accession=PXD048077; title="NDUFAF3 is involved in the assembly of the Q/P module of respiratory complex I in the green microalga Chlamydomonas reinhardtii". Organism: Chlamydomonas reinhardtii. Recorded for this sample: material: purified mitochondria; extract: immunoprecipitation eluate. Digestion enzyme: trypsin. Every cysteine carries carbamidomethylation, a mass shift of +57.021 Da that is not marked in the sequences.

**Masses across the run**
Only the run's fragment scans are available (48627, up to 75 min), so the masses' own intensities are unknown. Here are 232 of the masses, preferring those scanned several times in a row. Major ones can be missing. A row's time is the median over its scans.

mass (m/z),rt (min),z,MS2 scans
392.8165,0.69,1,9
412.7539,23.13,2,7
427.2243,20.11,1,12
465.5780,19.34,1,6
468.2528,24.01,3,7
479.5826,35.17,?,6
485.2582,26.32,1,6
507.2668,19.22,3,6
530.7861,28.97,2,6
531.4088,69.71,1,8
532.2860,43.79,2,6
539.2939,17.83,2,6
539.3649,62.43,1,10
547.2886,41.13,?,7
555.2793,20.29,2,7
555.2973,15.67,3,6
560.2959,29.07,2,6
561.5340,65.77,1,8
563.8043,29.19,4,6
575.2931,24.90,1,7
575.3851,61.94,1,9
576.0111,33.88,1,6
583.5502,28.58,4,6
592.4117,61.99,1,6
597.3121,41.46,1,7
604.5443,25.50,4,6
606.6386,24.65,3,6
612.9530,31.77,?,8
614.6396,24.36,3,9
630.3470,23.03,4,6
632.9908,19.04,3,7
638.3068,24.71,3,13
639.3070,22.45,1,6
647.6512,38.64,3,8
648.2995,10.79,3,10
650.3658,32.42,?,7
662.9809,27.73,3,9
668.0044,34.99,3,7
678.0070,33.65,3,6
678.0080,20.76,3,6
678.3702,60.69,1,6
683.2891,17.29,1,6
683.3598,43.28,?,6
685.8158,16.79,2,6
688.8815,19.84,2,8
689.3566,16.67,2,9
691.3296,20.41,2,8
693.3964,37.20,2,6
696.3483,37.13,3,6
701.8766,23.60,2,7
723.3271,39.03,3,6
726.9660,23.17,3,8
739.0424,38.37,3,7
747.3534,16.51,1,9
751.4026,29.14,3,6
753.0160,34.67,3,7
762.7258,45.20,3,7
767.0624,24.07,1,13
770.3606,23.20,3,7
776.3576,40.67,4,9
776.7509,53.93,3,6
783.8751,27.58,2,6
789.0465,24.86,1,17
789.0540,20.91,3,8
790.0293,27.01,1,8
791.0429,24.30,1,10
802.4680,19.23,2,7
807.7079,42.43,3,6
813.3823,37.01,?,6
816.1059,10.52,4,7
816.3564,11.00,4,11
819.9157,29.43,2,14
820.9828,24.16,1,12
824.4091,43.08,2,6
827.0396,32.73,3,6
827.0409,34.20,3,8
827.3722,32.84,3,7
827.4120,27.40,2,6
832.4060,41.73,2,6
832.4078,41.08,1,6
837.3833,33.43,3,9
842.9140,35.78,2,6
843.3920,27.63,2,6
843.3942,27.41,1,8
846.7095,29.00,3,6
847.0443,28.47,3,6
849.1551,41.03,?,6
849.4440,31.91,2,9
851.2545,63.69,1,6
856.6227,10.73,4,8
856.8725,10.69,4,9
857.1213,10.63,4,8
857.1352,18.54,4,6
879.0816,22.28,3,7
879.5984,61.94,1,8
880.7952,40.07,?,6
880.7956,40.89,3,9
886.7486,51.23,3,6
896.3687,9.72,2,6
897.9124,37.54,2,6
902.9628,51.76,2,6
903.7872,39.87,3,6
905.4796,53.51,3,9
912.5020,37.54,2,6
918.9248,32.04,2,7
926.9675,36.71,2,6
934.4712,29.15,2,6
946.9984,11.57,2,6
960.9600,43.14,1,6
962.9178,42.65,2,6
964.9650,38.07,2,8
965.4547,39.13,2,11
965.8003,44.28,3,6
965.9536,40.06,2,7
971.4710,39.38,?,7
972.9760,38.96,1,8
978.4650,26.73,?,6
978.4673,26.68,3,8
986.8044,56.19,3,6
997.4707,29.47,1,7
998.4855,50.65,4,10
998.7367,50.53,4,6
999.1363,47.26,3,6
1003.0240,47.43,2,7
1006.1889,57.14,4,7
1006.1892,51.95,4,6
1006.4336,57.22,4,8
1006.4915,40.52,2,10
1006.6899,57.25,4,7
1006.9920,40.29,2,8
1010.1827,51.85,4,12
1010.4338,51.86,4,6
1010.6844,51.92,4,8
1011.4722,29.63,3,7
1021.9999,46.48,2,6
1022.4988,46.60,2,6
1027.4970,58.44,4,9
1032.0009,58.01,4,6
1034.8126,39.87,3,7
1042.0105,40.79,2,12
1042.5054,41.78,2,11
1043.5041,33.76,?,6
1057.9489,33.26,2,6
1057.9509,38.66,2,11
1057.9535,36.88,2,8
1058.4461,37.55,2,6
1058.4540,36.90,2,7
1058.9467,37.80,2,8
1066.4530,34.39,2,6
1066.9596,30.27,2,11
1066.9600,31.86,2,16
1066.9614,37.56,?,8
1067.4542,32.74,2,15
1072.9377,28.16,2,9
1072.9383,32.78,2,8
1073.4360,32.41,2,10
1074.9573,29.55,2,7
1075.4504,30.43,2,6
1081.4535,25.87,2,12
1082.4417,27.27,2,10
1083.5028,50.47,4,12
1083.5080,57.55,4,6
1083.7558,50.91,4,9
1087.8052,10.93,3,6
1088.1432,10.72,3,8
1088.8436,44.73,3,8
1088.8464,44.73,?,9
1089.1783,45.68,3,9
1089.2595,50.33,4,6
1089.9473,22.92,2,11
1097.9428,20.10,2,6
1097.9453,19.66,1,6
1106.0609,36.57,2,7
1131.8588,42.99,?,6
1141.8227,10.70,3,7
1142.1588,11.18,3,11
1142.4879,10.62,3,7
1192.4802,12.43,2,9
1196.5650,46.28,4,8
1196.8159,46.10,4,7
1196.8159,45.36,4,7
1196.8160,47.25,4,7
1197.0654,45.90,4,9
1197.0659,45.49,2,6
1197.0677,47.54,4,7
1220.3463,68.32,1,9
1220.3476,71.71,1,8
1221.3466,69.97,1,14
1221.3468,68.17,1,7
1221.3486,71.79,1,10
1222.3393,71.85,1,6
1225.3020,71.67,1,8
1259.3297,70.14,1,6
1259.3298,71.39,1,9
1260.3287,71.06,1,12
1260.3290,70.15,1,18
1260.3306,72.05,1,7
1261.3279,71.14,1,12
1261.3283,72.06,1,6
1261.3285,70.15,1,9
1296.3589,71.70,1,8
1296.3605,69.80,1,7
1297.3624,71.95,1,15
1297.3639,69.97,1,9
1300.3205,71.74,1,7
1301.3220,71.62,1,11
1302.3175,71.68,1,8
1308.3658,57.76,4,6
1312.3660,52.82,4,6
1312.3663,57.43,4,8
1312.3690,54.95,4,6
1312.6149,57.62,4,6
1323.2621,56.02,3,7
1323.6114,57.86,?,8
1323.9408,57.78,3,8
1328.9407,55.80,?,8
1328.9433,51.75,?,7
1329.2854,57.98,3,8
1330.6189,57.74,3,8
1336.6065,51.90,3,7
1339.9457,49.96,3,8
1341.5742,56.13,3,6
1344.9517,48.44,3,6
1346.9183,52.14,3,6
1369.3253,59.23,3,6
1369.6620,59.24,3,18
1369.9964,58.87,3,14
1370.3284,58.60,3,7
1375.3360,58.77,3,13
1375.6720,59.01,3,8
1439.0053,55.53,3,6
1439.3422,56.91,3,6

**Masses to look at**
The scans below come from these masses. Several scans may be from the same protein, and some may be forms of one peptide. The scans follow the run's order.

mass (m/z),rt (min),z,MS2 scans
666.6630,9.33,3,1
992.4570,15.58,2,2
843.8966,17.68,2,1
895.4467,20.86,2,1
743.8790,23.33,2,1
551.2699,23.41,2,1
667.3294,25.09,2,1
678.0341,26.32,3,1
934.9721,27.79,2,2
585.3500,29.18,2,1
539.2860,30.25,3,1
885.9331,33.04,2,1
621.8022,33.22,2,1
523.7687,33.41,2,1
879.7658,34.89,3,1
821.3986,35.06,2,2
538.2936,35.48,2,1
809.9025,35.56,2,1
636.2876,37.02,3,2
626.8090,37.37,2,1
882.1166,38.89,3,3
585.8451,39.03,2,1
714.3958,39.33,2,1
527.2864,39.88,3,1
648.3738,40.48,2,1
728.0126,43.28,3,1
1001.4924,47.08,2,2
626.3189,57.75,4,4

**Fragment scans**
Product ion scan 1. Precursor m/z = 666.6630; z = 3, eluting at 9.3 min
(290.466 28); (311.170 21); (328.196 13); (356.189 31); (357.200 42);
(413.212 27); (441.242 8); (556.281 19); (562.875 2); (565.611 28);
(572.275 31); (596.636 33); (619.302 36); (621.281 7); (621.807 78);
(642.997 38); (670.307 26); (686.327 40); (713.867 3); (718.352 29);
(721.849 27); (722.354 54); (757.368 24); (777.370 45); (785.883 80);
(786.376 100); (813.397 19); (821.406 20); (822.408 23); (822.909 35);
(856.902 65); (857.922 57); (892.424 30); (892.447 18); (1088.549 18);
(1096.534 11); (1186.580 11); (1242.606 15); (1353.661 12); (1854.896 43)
Match: AAAAAAGAAEGPGDAKAQQDKQ via the M+1 peak
How sure: probable, 90%
Peak assignments:
328.196  a5+
356.189  b5+
621.807  y12++
686.327  y13++
721.849  y14++
722.354  y14++ isotope
757.368  y15++
777.370  y16-NH3++
785.883  y16++
821.406  y17++
856.902  y18++
892.424  y19++
1088.549  y10+
1242.606  y12+
1353.661  y13-H2O+
1854.896  y20+

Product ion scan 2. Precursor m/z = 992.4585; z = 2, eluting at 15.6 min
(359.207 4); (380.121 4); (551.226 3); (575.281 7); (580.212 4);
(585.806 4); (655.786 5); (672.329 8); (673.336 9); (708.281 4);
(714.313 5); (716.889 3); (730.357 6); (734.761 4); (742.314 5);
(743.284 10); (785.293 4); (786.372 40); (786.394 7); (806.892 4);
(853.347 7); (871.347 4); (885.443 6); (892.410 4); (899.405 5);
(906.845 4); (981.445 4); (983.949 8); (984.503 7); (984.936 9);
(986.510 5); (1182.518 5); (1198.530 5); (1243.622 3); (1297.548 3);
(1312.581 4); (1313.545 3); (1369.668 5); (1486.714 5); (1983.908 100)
Match: EAGGGQDGAQEVVGGPSEPSR
How sure: confident, 99%
Peak assignments:
359.207  y3+
575.281  y5+
672.329  y6+
743.284  b9+
786.372  y8+
806.892  y16++
853.347  b10-H2O+
871.347  b10+
885.443  y9+
892.410  y19++
983.949  precursor-NH3++
984.503  y10+
1198.530  b13+
1312.581  b15+
1369.668  y14+
1983.908  precursor+

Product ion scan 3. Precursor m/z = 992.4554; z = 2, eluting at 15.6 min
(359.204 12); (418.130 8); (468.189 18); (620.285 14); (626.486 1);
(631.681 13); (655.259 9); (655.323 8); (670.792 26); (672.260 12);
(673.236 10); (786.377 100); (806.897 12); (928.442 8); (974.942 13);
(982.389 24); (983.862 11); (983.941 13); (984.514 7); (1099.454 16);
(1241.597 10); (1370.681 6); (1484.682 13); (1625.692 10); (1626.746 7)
Same precursor as scan 2 and at about the same time. Shared peaks include that scan's y3+, y8+, y10+ and y16++.
Match: EAGGGQDGAQEVVGGPSEPSR
How sure: probable, 90%
Peak assignments:
359.204  y3+
672.260  b8+
786.377  y8+
806.897  y16++
982.389  b11-H2O+
983.941  precursor-NH3++
984.514  y10+
1099.454  b12+
1241.597  y12+
1484.682  y15+
1625.692  b18+

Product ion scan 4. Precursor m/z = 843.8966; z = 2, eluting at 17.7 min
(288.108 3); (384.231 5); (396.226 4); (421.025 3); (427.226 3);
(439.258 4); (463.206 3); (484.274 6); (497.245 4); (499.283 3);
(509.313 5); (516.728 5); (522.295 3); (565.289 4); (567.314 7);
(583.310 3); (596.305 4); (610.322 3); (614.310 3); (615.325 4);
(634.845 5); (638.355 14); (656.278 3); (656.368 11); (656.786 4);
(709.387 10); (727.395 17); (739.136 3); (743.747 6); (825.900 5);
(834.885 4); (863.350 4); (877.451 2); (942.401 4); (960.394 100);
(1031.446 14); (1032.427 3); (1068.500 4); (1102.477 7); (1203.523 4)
Match: VAAELTAAPGGGGGDQCR
How sure: probable, 90%
Peak assignments:
463.206  y3+
484.274  b5+
567.314  b6-H2O+
638.355  b7-H2O+
656.368  b7+
709.387  b8-H2O+
727.395  b8+
834.885  precursor-H2O++
863.350  y9+
942.401  y10-H2O+
960.394  y10+
1031.446  y11+
1102.477  y12+
1203.523  y13+

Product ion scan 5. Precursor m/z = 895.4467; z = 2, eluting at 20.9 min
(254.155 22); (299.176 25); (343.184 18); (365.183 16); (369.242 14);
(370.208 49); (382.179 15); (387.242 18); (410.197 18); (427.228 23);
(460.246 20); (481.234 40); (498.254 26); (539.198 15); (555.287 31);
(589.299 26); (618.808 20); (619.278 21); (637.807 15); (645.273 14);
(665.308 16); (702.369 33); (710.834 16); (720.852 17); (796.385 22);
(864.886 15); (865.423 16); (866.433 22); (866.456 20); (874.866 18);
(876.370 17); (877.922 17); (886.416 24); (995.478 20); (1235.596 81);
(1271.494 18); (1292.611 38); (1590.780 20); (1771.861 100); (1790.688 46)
Match: QAVAQGPGSEYLEQGQK
How sure: confident, 99%
Peak assignments:
299.176  b3+
370.208  b4+
460.246  y4+
481.234  b5-NH3+
555.287  b6+
589.299  y5+
637.807  y12-H2O++
702.369  y6+
710.834  y13++
796.385  b9+
1235.596  y11+
1292.611  y12+
1590.780  y15+

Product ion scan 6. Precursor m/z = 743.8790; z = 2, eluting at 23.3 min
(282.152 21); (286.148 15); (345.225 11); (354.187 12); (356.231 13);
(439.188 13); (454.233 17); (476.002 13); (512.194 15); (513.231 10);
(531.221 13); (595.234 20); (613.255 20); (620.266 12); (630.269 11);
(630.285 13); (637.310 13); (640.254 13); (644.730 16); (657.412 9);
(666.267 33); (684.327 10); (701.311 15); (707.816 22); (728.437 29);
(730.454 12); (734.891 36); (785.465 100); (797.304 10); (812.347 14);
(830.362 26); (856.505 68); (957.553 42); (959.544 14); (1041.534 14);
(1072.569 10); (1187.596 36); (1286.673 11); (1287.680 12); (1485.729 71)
Match: EAVDDTAGAAQIVAR
How sure: confident, 99%
Peak assignments:
345.225  y3+
512.194  b5-H2O+
613.255  b6-H2O+
657.412  y6+
728.437  y7+
785.465  y8+
812.347  b9-H2O+
830.362  b9+
856.505  y9+
957.553  y10+
1072.569  y11+
1187.596  y12+
1286.673  y13+
1287.680  y13+ isotope

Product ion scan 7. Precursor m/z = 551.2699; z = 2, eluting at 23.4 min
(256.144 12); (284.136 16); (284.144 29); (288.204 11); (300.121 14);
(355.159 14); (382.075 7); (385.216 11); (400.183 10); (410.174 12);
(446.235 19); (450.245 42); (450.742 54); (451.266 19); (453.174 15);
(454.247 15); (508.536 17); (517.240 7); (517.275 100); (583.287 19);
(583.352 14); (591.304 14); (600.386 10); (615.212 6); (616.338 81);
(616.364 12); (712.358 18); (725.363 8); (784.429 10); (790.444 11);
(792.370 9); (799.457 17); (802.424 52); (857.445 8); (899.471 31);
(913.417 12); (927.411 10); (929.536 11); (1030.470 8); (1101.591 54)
Match: SDPWVAEAAR
How sure: confident, 99%
Peak assignments:
300.121  b3+
446.235  y4+
450.245  y8++
454.247  int. PWVA
517.275  y5+
583.287  int. PWVAE
616.338  y6+
802.424  y7+
899.471  y8+
927.411  b9+

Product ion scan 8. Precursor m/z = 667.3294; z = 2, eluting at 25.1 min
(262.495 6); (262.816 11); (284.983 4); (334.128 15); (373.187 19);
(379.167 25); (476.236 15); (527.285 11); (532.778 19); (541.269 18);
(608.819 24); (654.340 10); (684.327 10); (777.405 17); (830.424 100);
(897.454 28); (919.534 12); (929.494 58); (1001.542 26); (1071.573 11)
Match: MMAAVPQSELEK
How sure: probable, 90%
Peak assignments:
334.128  b3+
527.285  y10-H2O++
830.424  y7+
929.494  y8+
1071.573  y10+

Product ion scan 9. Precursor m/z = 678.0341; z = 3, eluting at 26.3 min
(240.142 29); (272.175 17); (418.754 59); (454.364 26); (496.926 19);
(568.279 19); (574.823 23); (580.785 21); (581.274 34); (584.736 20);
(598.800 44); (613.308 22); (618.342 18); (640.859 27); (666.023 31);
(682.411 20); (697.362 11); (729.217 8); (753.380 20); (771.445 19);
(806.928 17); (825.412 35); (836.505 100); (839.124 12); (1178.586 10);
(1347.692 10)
Match: QKEPAAAEATAQPGPSLPLR
How sure: possible, 60%
Peak assignments:
418.754  y8++
598.800  b12++
825.412  b8+
836.505  y8+
1178.586  b12-H2O+

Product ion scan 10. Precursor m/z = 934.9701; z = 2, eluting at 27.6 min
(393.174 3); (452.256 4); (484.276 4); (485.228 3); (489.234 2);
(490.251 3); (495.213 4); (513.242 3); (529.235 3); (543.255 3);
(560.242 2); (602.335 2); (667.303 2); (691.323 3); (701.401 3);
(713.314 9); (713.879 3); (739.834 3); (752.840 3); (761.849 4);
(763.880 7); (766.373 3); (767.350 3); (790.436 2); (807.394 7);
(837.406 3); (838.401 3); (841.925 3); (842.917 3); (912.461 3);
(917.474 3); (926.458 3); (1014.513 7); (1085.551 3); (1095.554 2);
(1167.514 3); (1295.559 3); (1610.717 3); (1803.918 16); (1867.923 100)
Match: ALASPENTAPESVVGEAAR
How sure: probable, 90%
Peak assignments:
602.335  y6+
701.401  y7+
763.880  y15++
766.373  b8-H2O+
767.350  b8-NH3+
807.394  y16++
837.406  b9-H2O+
838.401  b9-NH3+
842.917  y17++
917.474  y9+
926.458  precursor-NH3++
1014.513  y10+
1085.551  y11+

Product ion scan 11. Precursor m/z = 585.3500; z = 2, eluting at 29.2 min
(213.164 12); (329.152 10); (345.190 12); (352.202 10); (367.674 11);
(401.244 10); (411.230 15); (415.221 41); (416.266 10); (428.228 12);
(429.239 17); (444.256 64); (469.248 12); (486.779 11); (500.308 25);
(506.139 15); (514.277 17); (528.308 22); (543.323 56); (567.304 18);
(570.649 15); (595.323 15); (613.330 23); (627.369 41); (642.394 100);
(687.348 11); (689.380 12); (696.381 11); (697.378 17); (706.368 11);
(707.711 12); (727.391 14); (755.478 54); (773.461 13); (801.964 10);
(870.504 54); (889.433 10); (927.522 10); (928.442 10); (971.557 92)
Match: VVTDIVVPATR
How sure: confident, 99%
Peak assignments:
415.221  b4+
444.256  y4+
500.308  a5+
528.308  b5+
543.323  y5+
627.369  b6+
642.394  y6+
755.478  y7+
870.504  y8+
971.557  y9+

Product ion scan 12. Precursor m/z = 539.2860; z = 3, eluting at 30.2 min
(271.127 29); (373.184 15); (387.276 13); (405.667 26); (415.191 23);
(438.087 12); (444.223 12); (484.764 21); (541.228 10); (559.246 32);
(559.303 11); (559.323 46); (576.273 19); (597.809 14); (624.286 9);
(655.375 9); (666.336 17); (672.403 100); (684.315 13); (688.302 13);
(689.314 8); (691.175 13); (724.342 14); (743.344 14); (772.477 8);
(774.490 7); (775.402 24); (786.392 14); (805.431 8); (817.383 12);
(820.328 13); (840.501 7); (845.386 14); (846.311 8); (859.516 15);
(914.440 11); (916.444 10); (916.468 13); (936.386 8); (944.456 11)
Match: ARDESQASVIGDIVR
How sure: probable, 90%
Peak assignments:
271.127  b5-H2O++
387.276  y3+
541.228  b5-H2O+
559.246  b5+
559.323  y5+
655.375  y6-NH3+
672.403  y6+
817.383  a8+
840.501  y8-H2O+
845.386  b8+
944.456  b9+

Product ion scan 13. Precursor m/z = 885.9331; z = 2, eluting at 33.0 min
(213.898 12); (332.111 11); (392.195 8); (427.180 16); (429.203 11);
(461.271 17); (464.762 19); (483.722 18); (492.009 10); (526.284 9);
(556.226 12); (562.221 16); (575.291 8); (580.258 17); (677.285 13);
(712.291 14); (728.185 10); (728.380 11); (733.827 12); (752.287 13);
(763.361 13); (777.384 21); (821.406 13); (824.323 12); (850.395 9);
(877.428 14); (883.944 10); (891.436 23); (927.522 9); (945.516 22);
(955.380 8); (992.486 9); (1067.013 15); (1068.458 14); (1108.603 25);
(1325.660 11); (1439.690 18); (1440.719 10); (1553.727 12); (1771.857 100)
Match: MSLDDTYELKDEIAK
How sure: confident, 99%
Peak assignments:
332.111  int. DDT
429.203  int. DEIA
464.762  y8-NH3++
562.221  b5+
712.291  b12-NH3++
877.428  precursor-NH3++
927.522  y8-H2O+
945.516  y8+
955.380  b8+
1068.458  b9+
1108.603  y9+
1439.690  y12+
1553.727  b13+

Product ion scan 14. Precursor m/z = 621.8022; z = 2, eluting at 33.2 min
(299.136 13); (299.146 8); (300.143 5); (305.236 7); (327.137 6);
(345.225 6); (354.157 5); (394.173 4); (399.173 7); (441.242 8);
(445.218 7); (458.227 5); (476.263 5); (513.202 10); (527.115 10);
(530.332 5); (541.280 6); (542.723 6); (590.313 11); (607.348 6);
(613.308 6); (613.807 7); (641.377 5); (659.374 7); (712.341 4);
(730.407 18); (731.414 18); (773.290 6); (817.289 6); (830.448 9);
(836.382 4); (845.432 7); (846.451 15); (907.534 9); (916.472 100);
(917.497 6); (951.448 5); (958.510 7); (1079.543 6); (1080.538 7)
Match: YYADAEELLR
How sure: confident, 99%
Peak assignments:
299.136  a2+
327.137  b2+
513.202  b4+
530.332  y4+
659.374  y5+
730.407  y6+
845.432  y7+
916.472  y8+
1079.543  y9+
1080.538  y9+ isotope

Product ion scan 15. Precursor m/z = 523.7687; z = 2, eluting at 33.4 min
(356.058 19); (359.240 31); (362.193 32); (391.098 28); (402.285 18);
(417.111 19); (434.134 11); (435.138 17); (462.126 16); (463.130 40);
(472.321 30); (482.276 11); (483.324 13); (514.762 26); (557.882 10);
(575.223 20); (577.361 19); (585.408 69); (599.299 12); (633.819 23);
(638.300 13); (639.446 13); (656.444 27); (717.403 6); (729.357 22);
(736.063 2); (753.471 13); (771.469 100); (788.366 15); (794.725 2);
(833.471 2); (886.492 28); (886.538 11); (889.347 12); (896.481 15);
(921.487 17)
Match: CDDALLALR
How sure: confident, 99%
Peak assignments:
359.240  y3+
391.098  b3+
434.134  a4+
462.126  b4+
472.321  y4+
514.762  precursor-H2O++
575.223  b5+
585.408  y5+
656.444  y6+
753.471  y7-H2O+
771.469  y7+
886.492  y8+

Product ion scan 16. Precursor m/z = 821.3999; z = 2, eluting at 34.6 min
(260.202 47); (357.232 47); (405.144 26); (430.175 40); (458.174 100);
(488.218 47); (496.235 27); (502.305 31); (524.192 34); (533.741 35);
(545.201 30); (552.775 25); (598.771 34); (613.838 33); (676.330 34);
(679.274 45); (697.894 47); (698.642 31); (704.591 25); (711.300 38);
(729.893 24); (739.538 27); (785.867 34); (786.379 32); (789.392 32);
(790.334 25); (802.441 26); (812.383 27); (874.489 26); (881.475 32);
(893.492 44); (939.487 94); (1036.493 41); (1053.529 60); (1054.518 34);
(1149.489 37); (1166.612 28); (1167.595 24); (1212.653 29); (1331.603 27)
Match: AMSDALNSGEFATSLK
How sure: probable, 90%
Peak assignments:
260.202  y2+
405.144  b4+
458.174  b5-H2O+
785.867  y15++
790.334  b8+
812.383  precursor-H2O++
939.487  y9+
1036.493  y10-NH3+
1053.529  y10+
1166.612  y11+

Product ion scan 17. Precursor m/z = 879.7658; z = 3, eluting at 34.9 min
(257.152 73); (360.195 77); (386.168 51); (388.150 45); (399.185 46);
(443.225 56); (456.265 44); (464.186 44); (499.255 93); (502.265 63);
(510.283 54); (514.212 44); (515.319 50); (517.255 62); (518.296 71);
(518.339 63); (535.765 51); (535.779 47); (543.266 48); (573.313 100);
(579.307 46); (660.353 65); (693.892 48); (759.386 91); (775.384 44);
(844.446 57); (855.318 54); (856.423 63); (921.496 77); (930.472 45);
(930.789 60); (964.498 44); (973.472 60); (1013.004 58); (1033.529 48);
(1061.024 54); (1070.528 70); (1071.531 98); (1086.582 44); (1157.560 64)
Match: LSTSGAPPPILSGCAASPEEAAAAAGQR
How sure: probable, 90%
Peak assignments:
360.195  y3+
499.255  b6-H2O+
502.265  y5+
517.255  b6+
535.765  y11++
573.313  y6+
921.496  b10+
973.472  y10+
1061.024  y22++
1070.528  y11+
1157.560  y12+

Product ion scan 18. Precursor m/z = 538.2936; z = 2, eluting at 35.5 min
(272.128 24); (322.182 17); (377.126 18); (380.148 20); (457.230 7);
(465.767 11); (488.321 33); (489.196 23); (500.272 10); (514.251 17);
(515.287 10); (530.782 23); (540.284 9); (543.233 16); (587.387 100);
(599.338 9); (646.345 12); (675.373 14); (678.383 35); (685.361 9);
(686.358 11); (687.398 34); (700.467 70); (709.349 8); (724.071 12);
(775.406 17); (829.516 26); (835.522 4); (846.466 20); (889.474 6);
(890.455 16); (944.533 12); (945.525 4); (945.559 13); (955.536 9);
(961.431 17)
Match: MDELVVLTR
How sure: confident, 99%
Peak assignments:
457.230  int. DELV
488.321  y4+
489.196  b4+
587.387  y5+
700.467  y6+
829.516  y7+
944.533  y8+

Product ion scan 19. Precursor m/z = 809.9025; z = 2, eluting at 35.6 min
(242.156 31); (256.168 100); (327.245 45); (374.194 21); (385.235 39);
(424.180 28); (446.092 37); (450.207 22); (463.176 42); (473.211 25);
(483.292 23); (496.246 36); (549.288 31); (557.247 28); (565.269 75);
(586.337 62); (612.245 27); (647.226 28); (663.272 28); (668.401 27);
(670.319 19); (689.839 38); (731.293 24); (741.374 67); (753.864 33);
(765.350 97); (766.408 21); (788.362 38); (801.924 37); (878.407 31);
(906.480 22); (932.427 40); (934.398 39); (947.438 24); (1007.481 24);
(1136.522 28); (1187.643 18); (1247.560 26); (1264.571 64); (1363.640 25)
Match: LAAVQEEIEAMGETK
How sure: confident, 99%
Peak assignments:
256.168  b3+
483.292  b5+
565.269  y5+
741.374  b7+
765.350  y7+
1007.481  y9+
1136.522  y10+
1247.560  y11-NH3+
1264.571  y11+
1363.640  y12+

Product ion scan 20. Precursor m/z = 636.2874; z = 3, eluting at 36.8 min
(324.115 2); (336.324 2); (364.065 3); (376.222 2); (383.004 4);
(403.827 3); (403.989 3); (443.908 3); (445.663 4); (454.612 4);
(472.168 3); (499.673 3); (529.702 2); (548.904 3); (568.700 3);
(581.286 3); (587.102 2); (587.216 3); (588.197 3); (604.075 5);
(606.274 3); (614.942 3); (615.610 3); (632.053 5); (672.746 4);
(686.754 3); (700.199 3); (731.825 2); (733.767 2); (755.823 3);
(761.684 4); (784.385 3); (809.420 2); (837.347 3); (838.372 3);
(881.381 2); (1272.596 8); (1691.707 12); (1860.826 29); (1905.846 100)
Match: no reliable match

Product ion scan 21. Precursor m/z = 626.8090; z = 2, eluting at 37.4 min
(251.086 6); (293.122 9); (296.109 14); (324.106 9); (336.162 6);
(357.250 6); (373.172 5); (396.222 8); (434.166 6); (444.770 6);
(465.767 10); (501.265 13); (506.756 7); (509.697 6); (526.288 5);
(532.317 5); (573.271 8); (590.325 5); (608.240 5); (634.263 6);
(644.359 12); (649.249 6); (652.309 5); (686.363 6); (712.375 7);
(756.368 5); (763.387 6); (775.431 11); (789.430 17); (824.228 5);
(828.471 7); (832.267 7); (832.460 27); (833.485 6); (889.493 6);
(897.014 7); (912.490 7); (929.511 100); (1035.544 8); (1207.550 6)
Match: CYPGGVFDPLK
How sure: confident, 99%
Peak assignments:
296.109  a2+
324.106  b2+
357.250  y3+
573.271  int. PGGVFD
634.263  b6+
775.431  y7+
832.460  y8+
912.490  y9-NH3+
929.511  y9+

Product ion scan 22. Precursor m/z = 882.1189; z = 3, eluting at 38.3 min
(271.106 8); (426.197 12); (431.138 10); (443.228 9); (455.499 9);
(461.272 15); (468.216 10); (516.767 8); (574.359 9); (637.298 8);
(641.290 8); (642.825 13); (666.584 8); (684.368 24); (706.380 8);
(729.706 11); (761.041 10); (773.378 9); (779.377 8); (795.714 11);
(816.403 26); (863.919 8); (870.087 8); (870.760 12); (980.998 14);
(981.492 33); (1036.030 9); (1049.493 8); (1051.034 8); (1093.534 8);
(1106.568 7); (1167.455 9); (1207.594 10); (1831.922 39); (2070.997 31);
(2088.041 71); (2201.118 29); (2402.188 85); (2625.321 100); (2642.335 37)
Match: not identified
A peptide near this m/z would explain some peaks: QISNLQQSISDAEQRGENALKDAK, charge 3, m/z 881.78; its peaks: b4+ 443.228, y4+ 461.272, y5+ 574.359, b6+ 684.368, y17+ 1831.922, y19+ 2088.041, y20+ 2201.118, y22+ 2402.188

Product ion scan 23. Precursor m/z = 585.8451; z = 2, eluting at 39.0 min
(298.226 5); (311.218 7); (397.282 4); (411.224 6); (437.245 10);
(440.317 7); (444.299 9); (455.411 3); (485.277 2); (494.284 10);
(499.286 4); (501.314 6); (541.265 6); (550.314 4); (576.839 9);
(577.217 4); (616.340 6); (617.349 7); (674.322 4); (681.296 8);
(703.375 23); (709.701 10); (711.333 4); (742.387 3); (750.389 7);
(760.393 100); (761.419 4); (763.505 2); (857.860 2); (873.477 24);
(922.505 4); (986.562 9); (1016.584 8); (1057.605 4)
Match: LALLGSGDGLVR
How sure: confident, 99%
Peak assignments:
437.245  y9++
444.299  y4+
485.277  y10-NH3++
576.839  precursor-H2O++
616.340  y6+
703.375  y7+
742.387  y8-H2O+
760.393  y8+
873.477  y9+
986.562  y10+
1057.605  y11+

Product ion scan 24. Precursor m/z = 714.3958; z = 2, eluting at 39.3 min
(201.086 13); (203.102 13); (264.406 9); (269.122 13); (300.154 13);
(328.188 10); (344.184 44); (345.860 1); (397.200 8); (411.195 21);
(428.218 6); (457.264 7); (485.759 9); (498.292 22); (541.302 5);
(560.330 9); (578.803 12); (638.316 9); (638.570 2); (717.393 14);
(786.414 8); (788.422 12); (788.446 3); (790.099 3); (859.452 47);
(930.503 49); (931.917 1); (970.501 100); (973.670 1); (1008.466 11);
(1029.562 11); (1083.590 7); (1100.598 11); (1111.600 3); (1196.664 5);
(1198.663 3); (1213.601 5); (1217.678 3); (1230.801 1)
Match: VVEAVAAAESALAAR
How sure: confident, 99%
Peak assignments:
300.154  int. VEA
328.188  b3+
498.292  b5+
717.393  y7+
788.422  y8+
859.452  y9+
930.503  y10+
1029.562  y11+
1083.590  y12-NH3+
1100.598  y12+
1111.600  b12+
Probably co-isolated: TELLPSPEVQWK, charge 2, m/z 713.88; its peaks: b3+ 344.184, b4+ 457.264, y6+ 786.414, y8+ 970.501, y10+ 1196.664

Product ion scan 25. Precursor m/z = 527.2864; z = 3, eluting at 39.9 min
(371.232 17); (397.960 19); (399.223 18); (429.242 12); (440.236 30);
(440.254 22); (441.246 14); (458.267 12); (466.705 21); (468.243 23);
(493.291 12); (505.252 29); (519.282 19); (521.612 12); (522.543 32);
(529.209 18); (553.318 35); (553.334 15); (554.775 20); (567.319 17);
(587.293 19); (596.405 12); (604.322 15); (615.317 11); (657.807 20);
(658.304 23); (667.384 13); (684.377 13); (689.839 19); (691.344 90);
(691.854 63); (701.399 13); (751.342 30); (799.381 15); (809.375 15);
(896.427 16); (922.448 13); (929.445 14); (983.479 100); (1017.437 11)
Match: VVGLDLSPDMLGHAR
How sure: probable, 90%
Peak assignments:
399.223  int. GLDL
440.236  y4+
521.612  precursor-NH3+++
553.318  y5+
684.377  b7+
691.344  y13++
799.381  y7+
896.427  y8+
983.479  y9+

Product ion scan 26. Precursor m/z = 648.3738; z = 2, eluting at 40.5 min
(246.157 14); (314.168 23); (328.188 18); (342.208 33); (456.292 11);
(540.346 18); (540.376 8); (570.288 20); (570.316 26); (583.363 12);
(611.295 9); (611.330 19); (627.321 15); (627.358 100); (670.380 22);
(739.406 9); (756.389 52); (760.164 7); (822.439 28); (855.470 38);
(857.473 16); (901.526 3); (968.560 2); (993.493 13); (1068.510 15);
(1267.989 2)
Match: VDLLVEGNPLAR
How sure: confident, 99%
Peak assignments:
246.157  y2+
328.188  b3+
342.208  y3-NH3+
456.292  y4+
540.346  b5+
627.358  y6+
756.389  y7+
822.439  b8-H2O+
855.470  y8+
968.560  y9+

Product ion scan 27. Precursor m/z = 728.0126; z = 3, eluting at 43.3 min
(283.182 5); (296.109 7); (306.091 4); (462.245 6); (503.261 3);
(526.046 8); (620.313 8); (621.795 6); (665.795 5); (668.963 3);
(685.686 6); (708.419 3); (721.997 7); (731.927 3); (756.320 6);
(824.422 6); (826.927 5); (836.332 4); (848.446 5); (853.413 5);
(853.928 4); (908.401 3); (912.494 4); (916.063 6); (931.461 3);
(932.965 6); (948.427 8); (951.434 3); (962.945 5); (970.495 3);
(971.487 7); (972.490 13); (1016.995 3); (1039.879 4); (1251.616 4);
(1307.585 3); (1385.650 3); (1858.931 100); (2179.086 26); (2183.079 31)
Match: CYPGGVFDPLKLASEDEER
How sure: possible, 60%
Peak assignments:
296.109  a2+
306.091  b2-H2O+
620.313  y17+++
721.997  precursor-H2O+++
824.422  y14++
948.427  y8+
1858.931  y17+

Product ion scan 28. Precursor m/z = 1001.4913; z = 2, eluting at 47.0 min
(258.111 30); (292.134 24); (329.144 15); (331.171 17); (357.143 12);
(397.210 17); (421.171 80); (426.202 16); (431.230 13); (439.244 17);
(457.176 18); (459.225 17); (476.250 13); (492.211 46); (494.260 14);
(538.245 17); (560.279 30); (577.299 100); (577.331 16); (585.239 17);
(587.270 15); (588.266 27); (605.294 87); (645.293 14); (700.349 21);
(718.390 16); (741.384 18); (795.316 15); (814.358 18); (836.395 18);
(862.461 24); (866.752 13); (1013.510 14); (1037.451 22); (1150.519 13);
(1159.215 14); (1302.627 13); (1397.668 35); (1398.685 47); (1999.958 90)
Match: YQEALPFYEEELELTK
How sure: probable, 90%
Peak assignments:
292.134  b2+
329.144  int. QEA
421.171  b3+
492.211  b4+
577.299  a5+
588.266  b5-NH3+
605.294  b5+
795.316  int. PFYEEE
1397.668  y11+

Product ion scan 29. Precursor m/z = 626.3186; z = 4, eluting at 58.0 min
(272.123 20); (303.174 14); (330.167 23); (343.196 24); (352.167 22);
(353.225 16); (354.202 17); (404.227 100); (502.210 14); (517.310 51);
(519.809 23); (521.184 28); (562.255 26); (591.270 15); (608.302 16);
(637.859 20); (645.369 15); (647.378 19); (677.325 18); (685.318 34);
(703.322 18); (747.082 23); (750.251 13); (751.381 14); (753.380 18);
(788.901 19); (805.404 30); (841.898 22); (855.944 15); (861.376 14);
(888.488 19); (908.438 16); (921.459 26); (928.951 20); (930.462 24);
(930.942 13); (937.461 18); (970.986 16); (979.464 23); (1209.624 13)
Match: no peptide assigned

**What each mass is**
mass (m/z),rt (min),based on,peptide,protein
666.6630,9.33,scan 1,AAAAAAGAAEGPGDAKAQQDKQ via the M+1 peak,Mitochondrial ribosomal protein S17 (A0A2K3DKB4)
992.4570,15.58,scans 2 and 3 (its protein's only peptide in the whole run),EAGGGQDGAQEVVGGPSEPSR,RING-type E3 ubiquitin transferase (A8IDM5) (rests on one peptide)
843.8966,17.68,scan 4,VAAELTAAPGGGGGDQCR,AAA+ ATPase domain-containing protein (A0A2K3CS49)
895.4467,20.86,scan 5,QAVAQGPGSEYLEQGQK,Uncharacterized protein (A0A2K3DUK2)
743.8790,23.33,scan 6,EAVDDTAGAAQIVAR,Uncharacterized protein (A0A2K3DMS7)
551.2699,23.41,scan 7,SDPWVAEAAR,Mitochondrial ribosomal protein S17 (A0A2K3DKB4)
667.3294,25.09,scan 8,MMAAVPQSELEK,CFAP44
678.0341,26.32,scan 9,QKEPAAAEATAQPGPSLPLR (uncertain),"Uncharacterized protein (A0A2K3E6E2), if the peptide is right"
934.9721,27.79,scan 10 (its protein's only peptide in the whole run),ALASPENTAPESVVGEAAR,Uncharacterized protein (A0A2K3DPZ5) (rests on one peptide)
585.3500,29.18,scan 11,VVTDIVVPATR,Uncharacterized protein (A0A2K3DUK2)
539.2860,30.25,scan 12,ARDESQASVIGDIVR,Mitochondrial ribosomal protein S17 (A0A2K3DKB4)
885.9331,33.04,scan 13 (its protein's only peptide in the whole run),MSLDDTYELKDEIAK,Band 7 domain-containing protein (A0A2K3CW89) (rests on one peptide)
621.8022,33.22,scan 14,YYADAEELLR,AAA+ ATPase domain-containing protein (A0A2K3CS49)
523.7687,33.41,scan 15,CDDALLALR,AAA+ ATPase domain-containing protein (A0A2K3CS49)
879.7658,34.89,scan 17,LSTSGAPPPILSGCAASPEEAAAAAGQR,AAA+ ATPase domain-containing protein (A0A2K3CS49)
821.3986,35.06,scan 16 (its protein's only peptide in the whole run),AMSDALNSGEFATSLK,FIST domain-containing protein (A0A2K3DX93) (rests on one peptide)
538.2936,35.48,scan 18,MDELVVLTR,CFAP44
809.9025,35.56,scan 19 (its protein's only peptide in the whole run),LAAVQEEIEAMGETK,MBO2 (rests on one peptide)
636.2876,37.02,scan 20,unlabelled,-
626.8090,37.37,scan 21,CYPGGVFDPLK,Lhcb4
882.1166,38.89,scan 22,unlabelled,-
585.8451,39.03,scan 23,LALLGSGDGLVR,CFAP44
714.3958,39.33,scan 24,VVEAVAAAESALAAR,Uncharacterized protein (A0A2K3E6E2)
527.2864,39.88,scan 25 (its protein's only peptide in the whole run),VVGLDLSPDMLGHAR,Methyltransferase domain-containing protein (A8JBY3) (rests on one peptide)
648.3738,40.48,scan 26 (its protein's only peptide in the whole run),VDLLVEGNPLAR,Uncharacterized protein (A0A2K3DF58) (rests on one peptide)
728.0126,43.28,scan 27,CYPGGVFDPLKLASEDEER (uncertain),"Lhcb4, if the peptide is right"
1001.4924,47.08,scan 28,YQEALPFYEEELELTK,AAA+ ATPase domain-containing protein (A0A2K3CS49)
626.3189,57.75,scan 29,unlabelled,-

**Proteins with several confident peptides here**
- Scans 1, 7 and 12: 3 peptides of Mitochondrial ribosomal protein S17 (CHLRE_07g337800v5, A0A2K3DKB4). These scans cover residues 44-58, 142-151 and 199-220 of its 220 residues.
- Scans 4, 14, 15, 17 and 28: 5 peptides of AAA+ ATPase domain-containing protein (CHLRE_17g747247v5, A0A2K3CS49). These scans cover residues 362-370, 588-605, 993-1020, 1134-1143 and 1685-1700 of its 1846 residues.
- Scans 5 and 11: 2 peptides of Uncharacterized protein (CHLRE_04g225200v5, A0A2K3DUK2). These scans cover residues 286-296 and 864-880 of its 1268 residues.
- Scans 8, 18 and 23: 3 peptides of Cilia- and flagella-associated protein 44 (CFAP44, A8J1V4). These scans cover residues 715-726, 1270-1281 and 1678-1686 of its 1764 residues.